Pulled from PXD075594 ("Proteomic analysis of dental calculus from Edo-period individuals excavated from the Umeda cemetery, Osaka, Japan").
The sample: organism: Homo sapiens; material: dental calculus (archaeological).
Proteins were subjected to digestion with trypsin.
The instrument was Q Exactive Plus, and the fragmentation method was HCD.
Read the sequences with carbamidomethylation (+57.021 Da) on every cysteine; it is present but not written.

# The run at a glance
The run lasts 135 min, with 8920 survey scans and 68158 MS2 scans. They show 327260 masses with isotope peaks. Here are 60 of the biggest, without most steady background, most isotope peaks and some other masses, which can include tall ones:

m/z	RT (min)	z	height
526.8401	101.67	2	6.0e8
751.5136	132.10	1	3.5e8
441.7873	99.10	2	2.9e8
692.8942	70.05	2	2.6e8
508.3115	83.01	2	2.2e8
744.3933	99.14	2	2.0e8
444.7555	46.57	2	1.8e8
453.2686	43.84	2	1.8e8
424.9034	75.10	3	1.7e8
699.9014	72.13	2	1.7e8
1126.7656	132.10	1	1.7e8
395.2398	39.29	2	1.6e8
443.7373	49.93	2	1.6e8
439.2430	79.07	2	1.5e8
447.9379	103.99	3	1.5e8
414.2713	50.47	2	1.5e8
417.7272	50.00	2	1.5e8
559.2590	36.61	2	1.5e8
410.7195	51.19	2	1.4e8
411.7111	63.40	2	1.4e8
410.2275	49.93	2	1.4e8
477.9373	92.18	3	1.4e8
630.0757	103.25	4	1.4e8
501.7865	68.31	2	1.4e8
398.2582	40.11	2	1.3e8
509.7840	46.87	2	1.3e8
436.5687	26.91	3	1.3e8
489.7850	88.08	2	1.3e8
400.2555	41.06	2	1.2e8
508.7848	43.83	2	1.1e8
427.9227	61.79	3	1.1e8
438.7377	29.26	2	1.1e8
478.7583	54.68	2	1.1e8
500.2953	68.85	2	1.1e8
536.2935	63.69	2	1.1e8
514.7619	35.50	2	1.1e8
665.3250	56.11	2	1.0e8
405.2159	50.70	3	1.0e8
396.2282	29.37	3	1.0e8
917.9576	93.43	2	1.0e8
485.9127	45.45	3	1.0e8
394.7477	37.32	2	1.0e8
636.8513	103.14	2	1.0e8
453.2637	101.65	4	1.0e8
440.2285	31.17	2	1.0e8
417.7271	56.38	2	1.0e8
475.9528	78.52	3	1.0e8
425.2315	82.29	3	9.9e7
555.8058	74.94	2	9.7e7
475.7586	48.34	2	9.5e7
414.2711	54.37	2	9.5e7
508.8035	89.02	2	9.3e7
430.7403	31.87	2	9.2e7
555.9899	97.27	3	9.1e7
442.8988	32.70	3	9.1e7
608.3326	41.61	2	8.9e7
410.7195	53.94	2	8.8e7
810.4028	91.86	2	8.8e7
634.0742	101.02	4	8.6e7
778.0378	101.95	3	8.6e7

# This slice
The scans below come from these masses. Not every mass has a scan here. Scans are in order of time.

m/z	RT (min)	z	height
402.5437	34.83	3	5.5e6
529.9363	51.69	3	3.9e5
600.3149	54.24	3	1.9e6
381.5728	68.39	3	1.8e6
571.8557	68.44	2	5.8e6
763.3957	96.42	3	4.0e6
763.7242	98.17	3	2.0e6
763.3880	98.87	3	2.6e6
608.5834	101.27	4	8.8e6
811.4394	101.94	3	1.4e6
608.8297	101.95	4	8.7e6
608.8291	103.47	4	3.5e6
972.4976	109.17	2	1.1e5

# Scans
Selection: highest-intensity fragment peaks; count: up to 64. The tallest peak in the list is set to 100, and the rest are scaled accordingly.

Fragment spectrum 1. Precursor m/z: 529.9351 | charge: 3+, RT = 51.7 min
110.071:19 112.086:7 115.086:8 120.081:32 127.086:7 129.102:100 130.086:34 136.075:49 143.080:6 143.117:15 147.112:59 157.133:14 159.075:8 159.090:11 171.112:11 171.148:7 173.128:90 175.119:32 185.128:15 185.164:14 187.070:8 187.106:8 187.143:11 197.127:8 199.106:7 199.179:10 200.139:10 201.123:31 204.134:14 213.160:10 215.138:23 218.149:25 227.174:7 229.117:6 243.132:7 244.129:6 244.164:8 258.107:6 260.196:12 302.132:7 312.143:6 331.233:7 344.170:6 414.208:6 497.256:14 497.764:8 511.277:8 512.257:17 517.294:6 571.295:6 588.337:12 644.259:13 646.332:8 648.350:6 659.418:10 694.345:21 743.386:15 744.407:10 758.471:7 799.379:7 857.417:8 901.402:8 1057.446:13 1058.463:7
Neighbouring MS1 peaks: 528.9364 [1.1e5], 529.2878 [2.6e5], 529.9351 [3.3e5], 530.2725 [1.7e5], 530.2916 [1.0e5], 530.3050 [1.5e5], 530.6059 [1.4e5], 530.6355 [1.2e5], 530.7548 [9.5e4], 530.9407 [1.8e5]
Peaks accounted for: 147.112 y1 +K; 218.149 y2 +A; 331.233 y3 +L; 517.294 y5 +AD; 588.337 y6 +A; 694.345 y14²⁺; 201.123 b2 +SL; 901.402 b9; 129.102 y1-H2O; 130.086 y1-NH3; 200.139 y2-H2O; 173.128 a2; 244.164 a3; 258.107 internal-AAD; 414.208 internal-AARN[Deamidated]; 112.086 Imm-R-NH3
Rank 1: SLAARN[Deamidated]DDGVAADLAK (confidence 0.80)

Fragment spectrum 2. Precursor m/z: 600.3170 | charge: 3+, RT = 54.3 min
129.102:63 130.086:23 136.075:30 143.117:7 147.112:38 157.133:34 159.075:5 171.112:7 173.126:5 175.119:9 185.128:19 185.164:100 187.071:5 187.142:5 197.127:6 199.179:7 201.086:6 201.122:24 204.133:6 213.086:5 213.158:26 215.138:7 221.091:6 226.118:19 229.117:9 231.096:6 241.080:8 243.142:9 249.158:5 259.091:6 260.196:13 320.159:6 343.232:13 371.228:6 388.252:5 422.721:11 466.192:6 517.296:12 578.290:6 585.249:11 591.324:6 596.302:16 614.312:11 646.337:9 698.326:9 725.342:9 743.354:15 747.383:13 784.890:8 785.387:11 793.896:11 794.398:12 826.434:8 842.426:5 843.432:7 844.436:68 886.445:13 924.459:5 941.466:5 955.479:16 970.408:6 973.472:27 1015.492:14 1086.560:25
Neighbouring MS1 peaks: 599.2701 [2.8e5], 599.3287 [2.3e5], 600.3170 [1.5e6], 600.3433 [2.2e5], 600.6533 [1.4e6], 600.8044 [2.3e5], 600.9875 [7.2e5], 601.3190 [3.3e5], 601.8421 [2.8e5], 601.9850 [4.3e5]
Peaks accounted for: none made
Rank 1: no reliable match

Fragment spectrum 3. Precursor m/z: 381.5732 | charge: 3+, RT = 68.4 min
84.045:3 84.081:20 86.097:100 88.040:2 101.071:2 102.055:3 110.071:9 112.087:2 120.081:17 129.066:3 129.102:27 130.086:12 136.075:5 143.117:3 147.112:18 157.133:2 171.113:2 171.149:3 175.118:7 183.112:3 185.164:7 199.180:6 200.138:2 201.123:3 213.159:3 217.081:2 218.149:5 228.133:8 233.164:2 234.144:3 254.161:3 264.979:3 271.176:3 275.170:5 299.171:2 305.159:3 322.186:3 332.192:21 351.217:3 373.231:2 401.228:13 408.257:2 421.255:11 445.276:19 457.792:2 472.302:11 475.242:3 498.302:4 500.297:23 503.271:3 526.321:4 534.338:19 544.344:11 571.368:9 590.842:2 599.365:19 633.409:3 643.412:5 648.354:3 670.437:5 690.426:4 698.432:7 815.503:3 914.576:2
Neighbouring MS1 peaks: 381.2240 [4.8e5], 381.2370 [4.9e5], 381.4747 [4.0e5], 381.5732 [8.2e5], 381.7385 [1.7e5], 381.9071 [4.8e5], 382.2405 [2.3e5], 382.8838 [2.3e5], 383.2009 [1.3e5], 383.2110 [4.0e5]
Peaks accounted for: 147.112 y1 +K; 218.149 y2 +A; 275.170 y3 +G; 332.192 y4 +G; 445.276 y5 +L; 544.344 y6 +V; 643.412 y7 +V; 254.161 b2 +RP; 401.228 b3 +F; 500.297 b4 +V; 599.365 b5 +V; 698.432 b6 +V; 129.102 y1-H2O; 130.086 y1-NH3; 200.138 y2-H2O; 201.123 y2-NH3; 373.231 a3; 472.302 a4; 571.368 a5; 670.437 a6; 101.071 internal-GA-CO; 129.066 internal-GA; 143.117 internal-LG-CO; 171.113 internal-LG; 185.164 internal-VL-CO; 213.159 internal-VL; 228.133 internal-LGG; 299.171 internal-LGGA; 84.081 Imm-K-NH3; 86.097 Imm-L/I; 112.087 Imm-R-NH3; 120.081 Imm-F
Rank 1: RPFVVVLGGAK (confidence 0.99)

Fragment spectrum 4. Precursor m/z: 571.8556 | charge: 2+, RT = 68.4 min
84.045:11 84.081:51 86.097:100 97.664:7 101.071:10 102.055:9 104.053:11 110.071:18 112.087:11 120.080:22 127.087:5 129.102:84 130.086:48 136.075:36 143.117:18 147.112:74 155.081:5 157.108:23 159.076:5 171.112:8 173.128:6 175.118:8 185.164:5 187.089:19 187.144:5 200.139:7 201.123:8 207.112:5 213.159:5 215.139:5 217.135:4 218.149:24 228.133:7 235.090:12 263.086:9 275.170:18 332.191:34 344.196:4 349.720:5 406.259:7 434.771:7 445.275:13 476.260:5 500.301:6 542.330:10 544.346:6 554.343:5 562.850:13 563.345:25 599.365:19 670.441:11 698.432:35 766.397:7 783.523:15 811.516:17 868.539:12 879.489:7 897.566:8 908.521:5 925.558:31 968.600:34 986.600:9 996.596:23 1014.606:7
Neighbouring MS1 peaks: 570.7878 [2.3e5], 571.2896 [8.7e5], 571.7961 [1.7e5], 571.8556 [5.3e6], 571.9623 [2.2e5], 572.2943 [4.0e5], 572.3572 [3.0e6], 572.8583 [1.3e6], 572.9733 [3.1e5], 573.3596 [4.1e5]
Same neutral mass as scan 3, in a different charge state and at about the same time. Recurring here: that scan's b5, b6, y1, y2, y3, y4, y5 and y6.
Peaks accounted for: 147.112 y1 +K; 218.149 y2 +A; 275.170 y3 +G; 332.191 y4 +G; 445.275 y5 +L; 544.346 y6 +V; 986.600 y10; 500.301 b4; 599.365 b5 +V; 698.432 b6 +V; 349.720 b6²⁺; 811.516 b7 +L; 406.259 b7²⁺; 868.539 b8 +G; 434.771 b8²⁺; 925.558 b9 +G; 996.596 b10 +A; 129.102 y1-H2O; 130.086 y1-NH3; 200.139 y2-H2O; 201.123 y2-NH3; 670.441 a6; 783.523 a7; 897.566 a9; 968.600 a10; 562.850 parent-H2O²⁺; 563.345 parent-NH3²⁺; 143.117 internal-LG-CO; 171.112 internal-LG; 185.164 internal-VL-CO; 213.159 internal-VL; 228.133 internal-LGG; 344.196 internal-PFV; 542.330 internal-PFVVV; 84.081 Imm-K-NH3; 86.097 Imm-L/I; 112.087 Imm-R-NH3; 120.080 Imm-F
Rank 1: RPFVVVLGGAK (confidence 0.99)

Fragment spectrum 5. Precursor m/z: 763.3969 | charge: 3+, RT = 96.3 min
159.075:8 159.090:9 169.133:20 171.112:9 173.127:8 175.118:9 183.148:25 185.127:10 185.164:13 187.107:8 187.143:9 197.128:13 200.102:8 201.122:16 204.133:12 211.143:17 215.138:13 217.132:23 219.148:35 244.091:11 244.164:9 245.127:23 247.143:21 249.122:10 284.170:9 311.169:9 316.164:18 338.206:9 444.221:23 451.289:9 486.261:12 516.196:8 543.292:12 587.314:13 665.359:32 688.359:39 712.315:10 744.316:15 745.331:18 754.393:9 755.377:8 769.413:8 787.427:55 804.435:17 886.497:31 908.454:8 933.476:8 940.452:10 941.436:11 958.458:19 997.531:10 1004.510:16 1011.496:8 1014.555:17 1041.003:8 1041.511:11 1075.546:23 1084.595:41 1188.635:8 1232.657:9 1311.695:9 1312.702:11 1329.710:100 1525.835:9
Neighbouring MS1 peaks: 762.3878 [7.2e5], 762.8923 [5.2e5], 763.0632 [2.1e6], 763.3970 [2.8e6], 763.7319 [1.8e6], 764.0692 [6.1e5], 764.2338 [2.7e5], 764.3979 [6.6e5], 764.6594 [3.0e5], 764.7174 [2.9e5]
Peaks accounted for: 284.170 y2 +HK; 486.261 y4 +TT; 587.314 y5 +T; 688.359 y6 +T; 787.427 y7 +V; 886.497 y8 +V; 1014.555 y9 +Q; 1232.657 y11 +FA; 1329.710 y12 +P; 665.359 y12²⁺; 1525.835 y14 +PV; 247.143 b2 +VF; 958.458 b9; 769.413 y7-H2O; 997.531 y9-NH3; 1311.695 y12-H2O; 933.476 y17-NH3²⁺; 940.452 b9-H2O; 941.436 b9-NH3; 219.148 a2; 159.075 internal-TG; 169.133 internal-PV-CO; 173.127 internal-VT-CO; 197.128 internal-PV; 200.102 internal-AQ; 201.122 internal-VT; 217.132 internal-PF-CO; 244.091 internal-NE; 245.127 internal-PF; 249.122 internal-FT; 311.169 internal-NPV; 316.164 internal-PFA; 444.221 internal-PFAQ; 543.292 internal-PFAQV; 1312.702 y12-H2O M+1
Rank 1: VFTGNENPVPFAQVVTTTTHK at M+1 (confidence 0.99)

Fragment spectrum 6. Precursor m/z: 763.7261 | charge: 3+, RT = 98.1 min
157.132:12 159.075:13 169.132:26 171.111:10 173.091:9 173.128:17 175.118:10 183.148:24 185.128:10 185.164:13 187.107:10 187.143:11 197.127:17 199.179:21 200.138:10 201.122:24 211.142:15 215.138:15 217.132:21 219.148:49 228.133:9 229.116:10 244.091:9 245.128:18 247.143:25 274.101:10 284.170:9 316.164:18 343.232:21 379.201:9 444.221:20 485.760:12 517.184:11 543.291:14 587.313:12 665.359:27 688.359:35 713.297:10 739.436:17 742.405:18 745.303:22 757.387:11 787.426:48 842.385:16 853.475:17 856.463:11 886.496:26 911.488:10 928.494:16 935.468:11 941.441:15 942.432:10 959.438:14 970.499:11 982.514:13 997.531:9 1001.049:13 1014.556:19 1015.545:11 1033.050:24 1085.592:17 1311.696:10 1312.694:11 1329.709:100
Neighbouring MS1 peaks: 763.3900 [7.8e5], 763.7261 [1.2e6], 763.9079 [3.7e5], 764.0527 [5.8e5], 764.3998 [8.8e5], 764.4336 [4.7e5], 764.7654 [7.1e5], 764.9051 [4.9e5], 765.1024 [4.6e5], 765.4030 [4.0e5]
Peaks accounted for: 284.170 y2 +HK; 587.313 y5 +TTT; 688.359 y6 +T; 787.426 y7 +V; 886.496 y8 +V; 1014.556 y9 +Q; 1085.592 y10 +A; 1329.709 y12 +PF; 665.359 y12²⁺; 247.143 b2 +VF; 959.438 b9; 997.531 y9-NH3; 1311.696 y12-H2O; 1312.694 y12-NH3; 941.441 b9-H2O; 219.148 a2; 757.387 parent-H2O³⁺; 159.075 internal-TG; 169.132 internal-PV-CO; 173.128 internal-VT-CO; 197.127 internal-PV; 200.138 internal-QV-CO; 201.122 internal-VT; 217.132 internal-PF-CO; 228.133 internal-QV; 244.091 internal-NE; 245.128 internal-PF; 316.164 internal-PFA; 444.221 internal-PFAQ; 543.291 internal-PFAQV
Rank 1: VFTGNEN[Deamidated]PVPFAQVVTTTTHK at M+1 (confidence 0.35); or VFTGN[Deamidated]ENPVPFAQVVTTTTHK at M+1 (confidence 0.30); or VFTGNENPVPFAQVVTTTTHK at M+2 (confidence 0.25)
Either deamidation, or the instrument picked a heavier isotope.

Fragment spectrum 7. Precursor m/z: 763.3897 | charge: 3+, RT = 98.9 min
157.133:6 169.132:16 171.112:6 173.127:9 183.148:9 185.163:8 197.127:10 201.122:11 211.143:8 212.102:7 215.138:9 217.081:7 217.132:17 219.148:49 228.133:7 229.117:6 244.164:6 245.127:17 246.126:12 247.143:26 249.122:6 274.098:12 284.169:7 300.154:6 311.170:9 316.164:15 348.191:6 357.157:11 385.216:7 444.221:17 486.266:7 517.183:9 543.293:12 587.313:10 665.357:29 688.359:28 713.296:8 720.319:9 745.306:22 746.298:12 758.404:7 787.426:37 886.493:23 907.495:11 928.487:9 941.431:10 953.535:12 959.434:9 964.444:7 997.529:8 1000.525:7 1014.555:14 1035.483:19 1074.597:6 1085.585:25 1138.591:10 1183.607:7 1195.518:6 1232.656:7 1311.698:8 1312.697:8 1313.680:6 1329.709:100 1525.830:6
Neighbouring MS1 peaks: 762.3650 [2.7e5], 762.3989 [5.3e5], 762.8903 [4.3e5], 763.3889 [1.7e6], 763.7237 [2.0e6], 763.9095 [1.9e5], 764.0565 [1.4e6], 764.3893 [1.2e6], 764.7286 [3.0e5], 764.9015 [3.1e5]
Peaks accounted for: 284.169 y2 +HK; 385.216 y3 +T; 486.266 y4 +T; 587.313 y5 +T; 688.359 y6 +T; 787.426 y7 +V; 886.493 y8 +V; 1014.555 y9 +Q; 1085.585 y10 +A; 543.293 y10²⁺; 1232.656 y11 +F; 1329.709 y12 +P; 665.357 y12²⁺; 1525.830 y14 +PV; 247.143 b2 +VF; 348.191 b3 +T; 959.434 b9; 997.529 y9-NH3; 1311.698 y12-H2O; 1312.697 y12-NH3; 745.306 b7-H2O; 746.298 b7-NH3; 941.431 b9-H2O; 219.148 a2; 169.132 internal-PV-CO; 173.127 internal-VT-CO; 197.127 internal-PV; 201.122 internal-VT; 212.102 internal-NP; 217.132 internal-PF-CO; 228.133 internal-QV; 245.127 internal-PF; 249.122 internal-FT; 311.170 internal-NPV; 316.164 internal-PFA; 444.221 internal-PFAQ
Rank 1: VFTGN[Deamidated]ENPVPFAQVVTTTTHK (confidence 0.60); or VFTGNEN[Deamidated]PVPFAQVVTTTTHK (confidence 0.35)
Localization is not certain.

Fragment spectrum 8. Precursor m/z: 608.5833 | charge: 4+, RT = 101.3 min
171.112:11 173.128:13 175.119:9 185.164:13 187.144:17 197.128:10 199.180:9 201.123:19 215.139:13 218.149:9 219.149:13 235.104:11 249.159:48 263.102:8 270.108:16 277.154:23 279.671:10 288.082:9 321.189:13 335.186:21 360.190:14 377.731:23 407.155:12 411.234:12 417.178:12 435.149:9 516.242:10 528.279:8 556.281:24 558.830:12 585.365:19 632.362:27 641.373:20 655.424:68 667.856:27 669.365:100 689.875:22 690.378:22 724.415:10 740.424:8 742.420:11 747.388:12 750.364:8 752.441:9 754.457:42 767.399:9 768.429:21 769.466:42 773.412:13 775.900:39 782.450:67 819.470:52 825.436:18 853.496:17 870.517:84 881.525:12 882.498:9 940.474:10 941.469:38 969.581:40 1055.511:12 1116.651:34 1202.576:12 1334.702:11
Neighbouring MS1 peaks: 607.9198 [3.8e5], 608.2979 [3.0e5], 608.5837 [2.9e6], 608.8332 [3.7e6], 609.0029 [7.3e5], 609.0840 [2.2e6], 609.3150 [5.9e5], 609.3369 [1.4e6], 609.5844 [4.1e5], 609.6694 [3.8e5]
Peaks accounted for: 218.149 y2 +AK; 655.424 y6; 219.149 y6³⁺; 769.466 y7 +N; 870.517 y8 +T; 969.581 y9 +V; 1116.651 y10 +F; 558.830 y10²⁺; 632.362 y11²⁺ +F; 689.875 y12²⁺ +D; 747.388 y13²⁺ +D; 775.900 y14²⁺ +G; 825.436 y15²⁺ +V; 773.412 y21³⁺; 171.112 b2 +IG; 669.365 b6; 335.186 b6²⁺; 782.450 b7 +I; 881.525 b8 +V; 201.123 y2-NH3; 752.441 y7-NH3; 641.373 a6; 754.457 a7; 263.102 internal-DF; 288.082 internal-GDD; 435.149 internal-GDDF; 690.378 y12²⁺ M+1
Rank 1: IGDRVQIVGDDFFVTNPARLAK (confidence 0.99)

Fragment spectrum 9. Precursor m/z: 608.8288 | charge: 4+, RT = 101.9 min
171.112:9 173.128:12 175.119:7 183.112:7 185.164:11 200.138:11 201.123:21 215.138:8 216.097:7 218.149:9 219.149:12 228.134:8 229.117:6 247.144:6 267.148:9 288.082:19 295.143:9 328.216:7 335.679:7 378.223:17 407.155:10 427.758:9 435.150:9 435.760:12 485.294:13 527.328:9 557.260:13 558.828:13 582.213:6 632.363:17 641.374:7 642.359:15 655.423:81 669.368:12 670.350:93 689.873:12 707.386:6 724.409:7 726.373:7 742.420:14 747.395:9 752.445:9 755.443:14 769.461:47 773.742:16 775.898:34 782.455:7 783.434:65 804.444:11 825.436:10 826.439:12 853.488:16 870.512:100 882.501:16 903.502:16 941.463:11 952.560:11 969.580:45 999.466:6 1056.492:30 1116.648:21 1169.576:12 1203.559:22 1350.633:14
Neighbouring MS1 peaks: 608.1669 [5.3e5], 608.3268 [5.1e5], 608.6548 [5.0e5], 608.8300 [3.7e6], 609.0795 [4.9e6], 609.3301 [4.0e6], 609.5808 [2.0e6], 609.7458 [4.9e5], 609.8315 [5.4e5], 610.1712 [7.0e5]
Relative to scan 8, the neutral mass is about 0.98 Da heavier. Recurring here: that scan's y9, y10, y10²⁺, y11²⁺, y12²⁺, y13²⁺, y14²⁺ and y15²⁺. Moved by the same mass, divided by the ion's charge: that scan's b6 to 670.350, b6²⁺ to 335.679, b7 to 783.434, b8 to 882.501, y21³⁺ to 773.742.
Peaks accounted for: 218.149 y2 +AK; 655.423 y6; 328.216 y6²⁺; 219.149 y6³⁺; 769.461 y7 +N; 870.512 y8 +T; 435.760 y8²⁺; 969.580 y9 +V; 485.294 y9²⁺; 1116.648 y10 +F; 558.828 y10²⁺; 632.363 y11²⁺ +F; 689.873 y12²⁺ +D; 747.395 y13²⁺ +D; 775.898 y14²⁺ +G; 825.436 y15²⁺ +V; 773.742 y21³⁺; 171.112 b2 +IG; 670.350 b6; 335.679 b6²⁺; 783.434 b7 +I; 882.501 b8 +V; 1169.576 b11 +GDD; 200.138 y2-H2O; 201.123 y2-NH3; 752.445 y7-NH3; 853.488 y8-NH3; 952.560 y9-NH3; 642.359 a6; 755.443 a7; 216.097 internal-TN; 229.117 internal-VQ[Deamidated]; 247.144 internal-FV; 267.148 internal-FF-CO; 288.082 internal-GDD; 295.143 internal-FF; 435.150 internal-GDDF
Rank 1: IGDRVQ[Deamidated]IVGDDFFVTNPARLAK (confidence 0.95)

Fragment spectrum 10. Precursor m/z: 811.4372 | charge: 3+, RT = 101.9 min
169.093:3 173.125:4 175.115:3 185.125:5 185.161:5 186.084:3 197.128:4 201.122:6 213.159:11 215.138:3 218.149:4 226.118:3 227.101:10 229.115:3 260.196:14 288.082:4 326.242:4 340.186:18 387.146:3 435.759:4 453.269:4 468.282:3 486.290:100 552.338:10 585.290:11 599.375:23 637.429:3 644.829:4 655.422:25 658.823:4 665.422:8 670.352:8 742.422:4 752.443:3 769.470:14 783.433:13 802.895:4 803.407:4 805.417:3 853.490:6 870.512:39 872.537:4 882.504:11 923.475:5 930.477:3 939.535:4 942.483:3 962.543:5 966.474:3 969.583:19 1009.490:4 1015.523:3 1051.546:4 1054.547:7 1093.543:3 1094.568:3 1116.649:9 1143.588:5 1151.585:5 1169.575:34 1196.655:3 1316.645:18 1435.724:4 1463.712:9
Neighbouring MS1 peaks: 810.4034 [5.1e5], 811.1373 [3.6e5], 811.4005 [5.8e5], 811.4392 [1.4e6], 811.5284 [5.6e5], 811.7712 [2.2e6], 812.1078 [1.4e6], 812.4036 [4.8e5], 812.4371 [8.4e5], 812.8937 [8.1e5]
The same neutral mass as scan 9, in a different charge state and at about the same time. Recurring here: that scan's b11, y2, y6, y7, y8, y8²⁺, y9 and y10.
Peaks accounted for: 218.149 y2 +AK; 655.422 y6; 769.470 y7 +N; 870.512 y8 +T; 435.759 y8²⁺; 969.583 y9 +V; 1116.649 y10 +F; 670.352 b6; 783.433 b7 +I; 882.504 b8 +V; 939.535 b9 +G; 1054.547 b10 +D; 1169.575 b11 +D; 585.290 b11²⁺; 1316.645 b12 +F; 658.823 b12²⁺; 1463.712 b13 +F; 1051.546 b19²⁺; 1143.588 b21²⁺ +LA; 201.122 y2-NH3; 752.443 y7-NH3; 853.490 y8-NH3; 1435.724 a13; 213.159 internal-IV; 288.082 internal-GDD
Rank 1: IGDRVQ[Deamidated]IVGDDFFVTNPARLAK (confidence 0.90)

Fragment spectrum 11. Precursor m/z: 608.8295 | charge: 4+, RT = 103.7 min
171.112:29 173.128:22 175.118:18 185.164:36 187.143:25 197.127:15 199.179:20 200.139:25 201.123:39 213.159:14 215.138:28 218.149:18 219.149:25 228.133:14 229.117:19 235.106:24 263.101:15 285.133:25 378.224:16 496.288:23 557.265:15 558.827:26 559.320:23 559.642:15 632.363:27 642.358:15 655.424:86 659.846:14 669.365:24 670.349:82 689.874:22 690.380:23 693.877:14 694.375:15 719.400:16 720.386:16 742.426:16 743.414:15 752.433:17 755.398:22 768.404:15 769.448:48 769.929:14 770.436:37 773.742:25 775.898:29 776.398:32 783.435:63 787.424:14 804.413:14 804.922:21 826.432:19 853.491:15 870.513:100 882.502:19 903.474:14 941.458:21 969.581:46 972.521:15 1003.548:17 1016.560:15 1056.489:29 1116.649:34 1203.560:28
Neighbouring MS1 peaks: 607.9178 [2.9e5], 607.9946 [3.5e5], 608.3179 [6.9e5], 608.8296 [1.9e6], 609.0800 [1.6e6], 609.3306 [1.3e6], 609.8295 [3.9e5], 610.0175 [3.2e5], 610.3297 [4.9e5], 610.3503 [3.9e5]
Same neutral mass as scan 10, in a different charge state, but 2 min later. Shared peaks include scan 10's b6, b7, b8, y2, y6, y8, y9 and y10.
Peaks accounted for: 218.149 y2 +AK; 655.424 y6; 219.149 y6³⁺; 870.513 y8 +TN; 969.581 y9 +V; 1116.649 y10 +F; 558.827 y10²⁺; 632.363 y11²⁺ +F; 689.874 y12²⁺ +D; 775.898 y14²⁺ +GD; 773.742 y21³⁺; 171.112 b2 +IG; 670.349 b6; 783.435 b7 +I; 882.502 b8 +V; 200.139 y2-H2O; 201.123 y2-NH3; 752.433 y7-NH3; 853.491 y8-NH3; 642.358 a6; 185.164 internal-IV-CO; 213.159 internal-IV; 229.117 internal-VQ[Deamidated]; 235.106 internal-DF-CO; 263.101 internal-DF; 690.380 y12²⁺ M+1; 776.398 y14²⁺ M+1
Rank 1: IGDRVQ[Deamidated]IVGDDFFVTNPARLAK (confidence 0.95)

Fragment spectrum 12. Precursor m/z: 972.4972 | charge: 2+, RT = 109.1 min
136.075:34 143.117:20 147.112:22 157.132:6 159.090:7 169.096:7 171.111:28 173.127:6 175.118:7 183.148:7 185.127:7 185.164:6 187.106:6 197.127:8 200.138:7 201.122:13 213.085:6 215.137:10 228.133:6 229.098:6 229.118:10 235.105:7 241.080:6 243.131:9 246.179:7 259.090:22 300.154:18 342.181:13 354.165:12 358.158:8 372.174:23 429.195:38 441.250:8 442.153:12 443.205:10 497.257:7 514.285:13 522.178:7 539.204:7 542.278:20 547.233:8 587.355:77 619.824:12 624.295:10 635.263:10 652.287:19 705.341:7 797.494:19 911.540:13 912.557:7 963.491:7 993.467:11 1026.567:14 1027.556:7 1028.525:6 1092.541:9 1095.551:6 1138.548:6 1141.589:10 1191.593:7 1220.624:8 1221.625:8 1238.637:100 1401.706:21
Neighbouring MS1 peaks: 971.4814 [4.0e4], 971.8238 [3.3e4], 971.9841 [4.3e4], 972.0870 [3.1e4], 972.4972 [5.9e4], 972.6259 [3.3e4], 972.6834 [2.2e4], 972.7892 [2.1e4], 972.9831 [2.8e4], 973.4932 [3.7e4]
Peaks accounted for: 147.112 y1 +K; 246.179 y2 +V; 587.355 y5 +PMI; 797.494 y7 +PI; 911.540 y8 +N; 1026.567 y9 +D; 1141.589 y10 +D; 1238.637 y11 +P; 619.824 y11²⁺; 1401.706 y12 +Y; 171.111 b2 +AV; 300.154 b3 +E; 429.195 b4 +E; 542.278 b5 +L; 705.341 b6 +Y; 1220.624 y11-H2O; 143.117 a2; 514.285 a5; 201.122 internal-VE-CO; 213.085 internal-PD; 215.137 internal-EL-CO; 229.098 internal-PM; 229.118 internal-VE; 241.080 internal-EE-H2O; 243.131 internal-EL; 259.090 internal-EE; 342.181 internal-IPM; 354.165 internal-EEL-H2O; 358.158 internal-VEE; 372.174 internal-EEL; 441.250 internal-PMIV; 442.153 internal-PDDN; 539.204 internal-PDDNP; 652.287 internal-PDDNPI; 136.075 Imm-Y; 1221.625 y11-H2O M+1
Rank 1: AVEELYPDDNPIPMIVK at M+1 (confidence 0.99)

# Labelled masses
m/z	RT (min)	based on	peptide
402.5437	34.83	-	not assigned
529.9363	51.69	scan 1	SLAARN[Deamidated]DDGVAADLAK (uncertain)
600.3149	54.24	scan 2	not assigned
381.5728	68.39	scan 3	RPFVVVLGGAK
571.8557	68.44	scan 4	RPFVVVLGGAK
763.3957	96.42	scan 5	VFTGNENPVPFAQVVTTTTHK at M+1
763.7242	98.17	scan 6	VFTGNEN[Deamidated]PVPFAQVVTTTTHK at M+1 (uncertain)
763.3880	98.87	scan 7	VFTGN[Deamidated]ENPVPFAQVVTTTTHK (site uncertain)
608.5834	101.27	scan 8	IGDRVQIVGDDFFVTNPARLAK
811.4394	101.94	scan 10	IGDRVQ[Deamidated]IVGDDFFVTNPARLAK
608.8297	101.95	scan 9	IGDRVQ[Deamidated]IVGDDFFVTNPARLAK
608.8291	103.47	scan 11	IGDRVQ[Deamidated]IVGDDFFVTNPARLAK
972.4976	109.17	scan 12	AVEELYPDDNPIPMIVK at M+1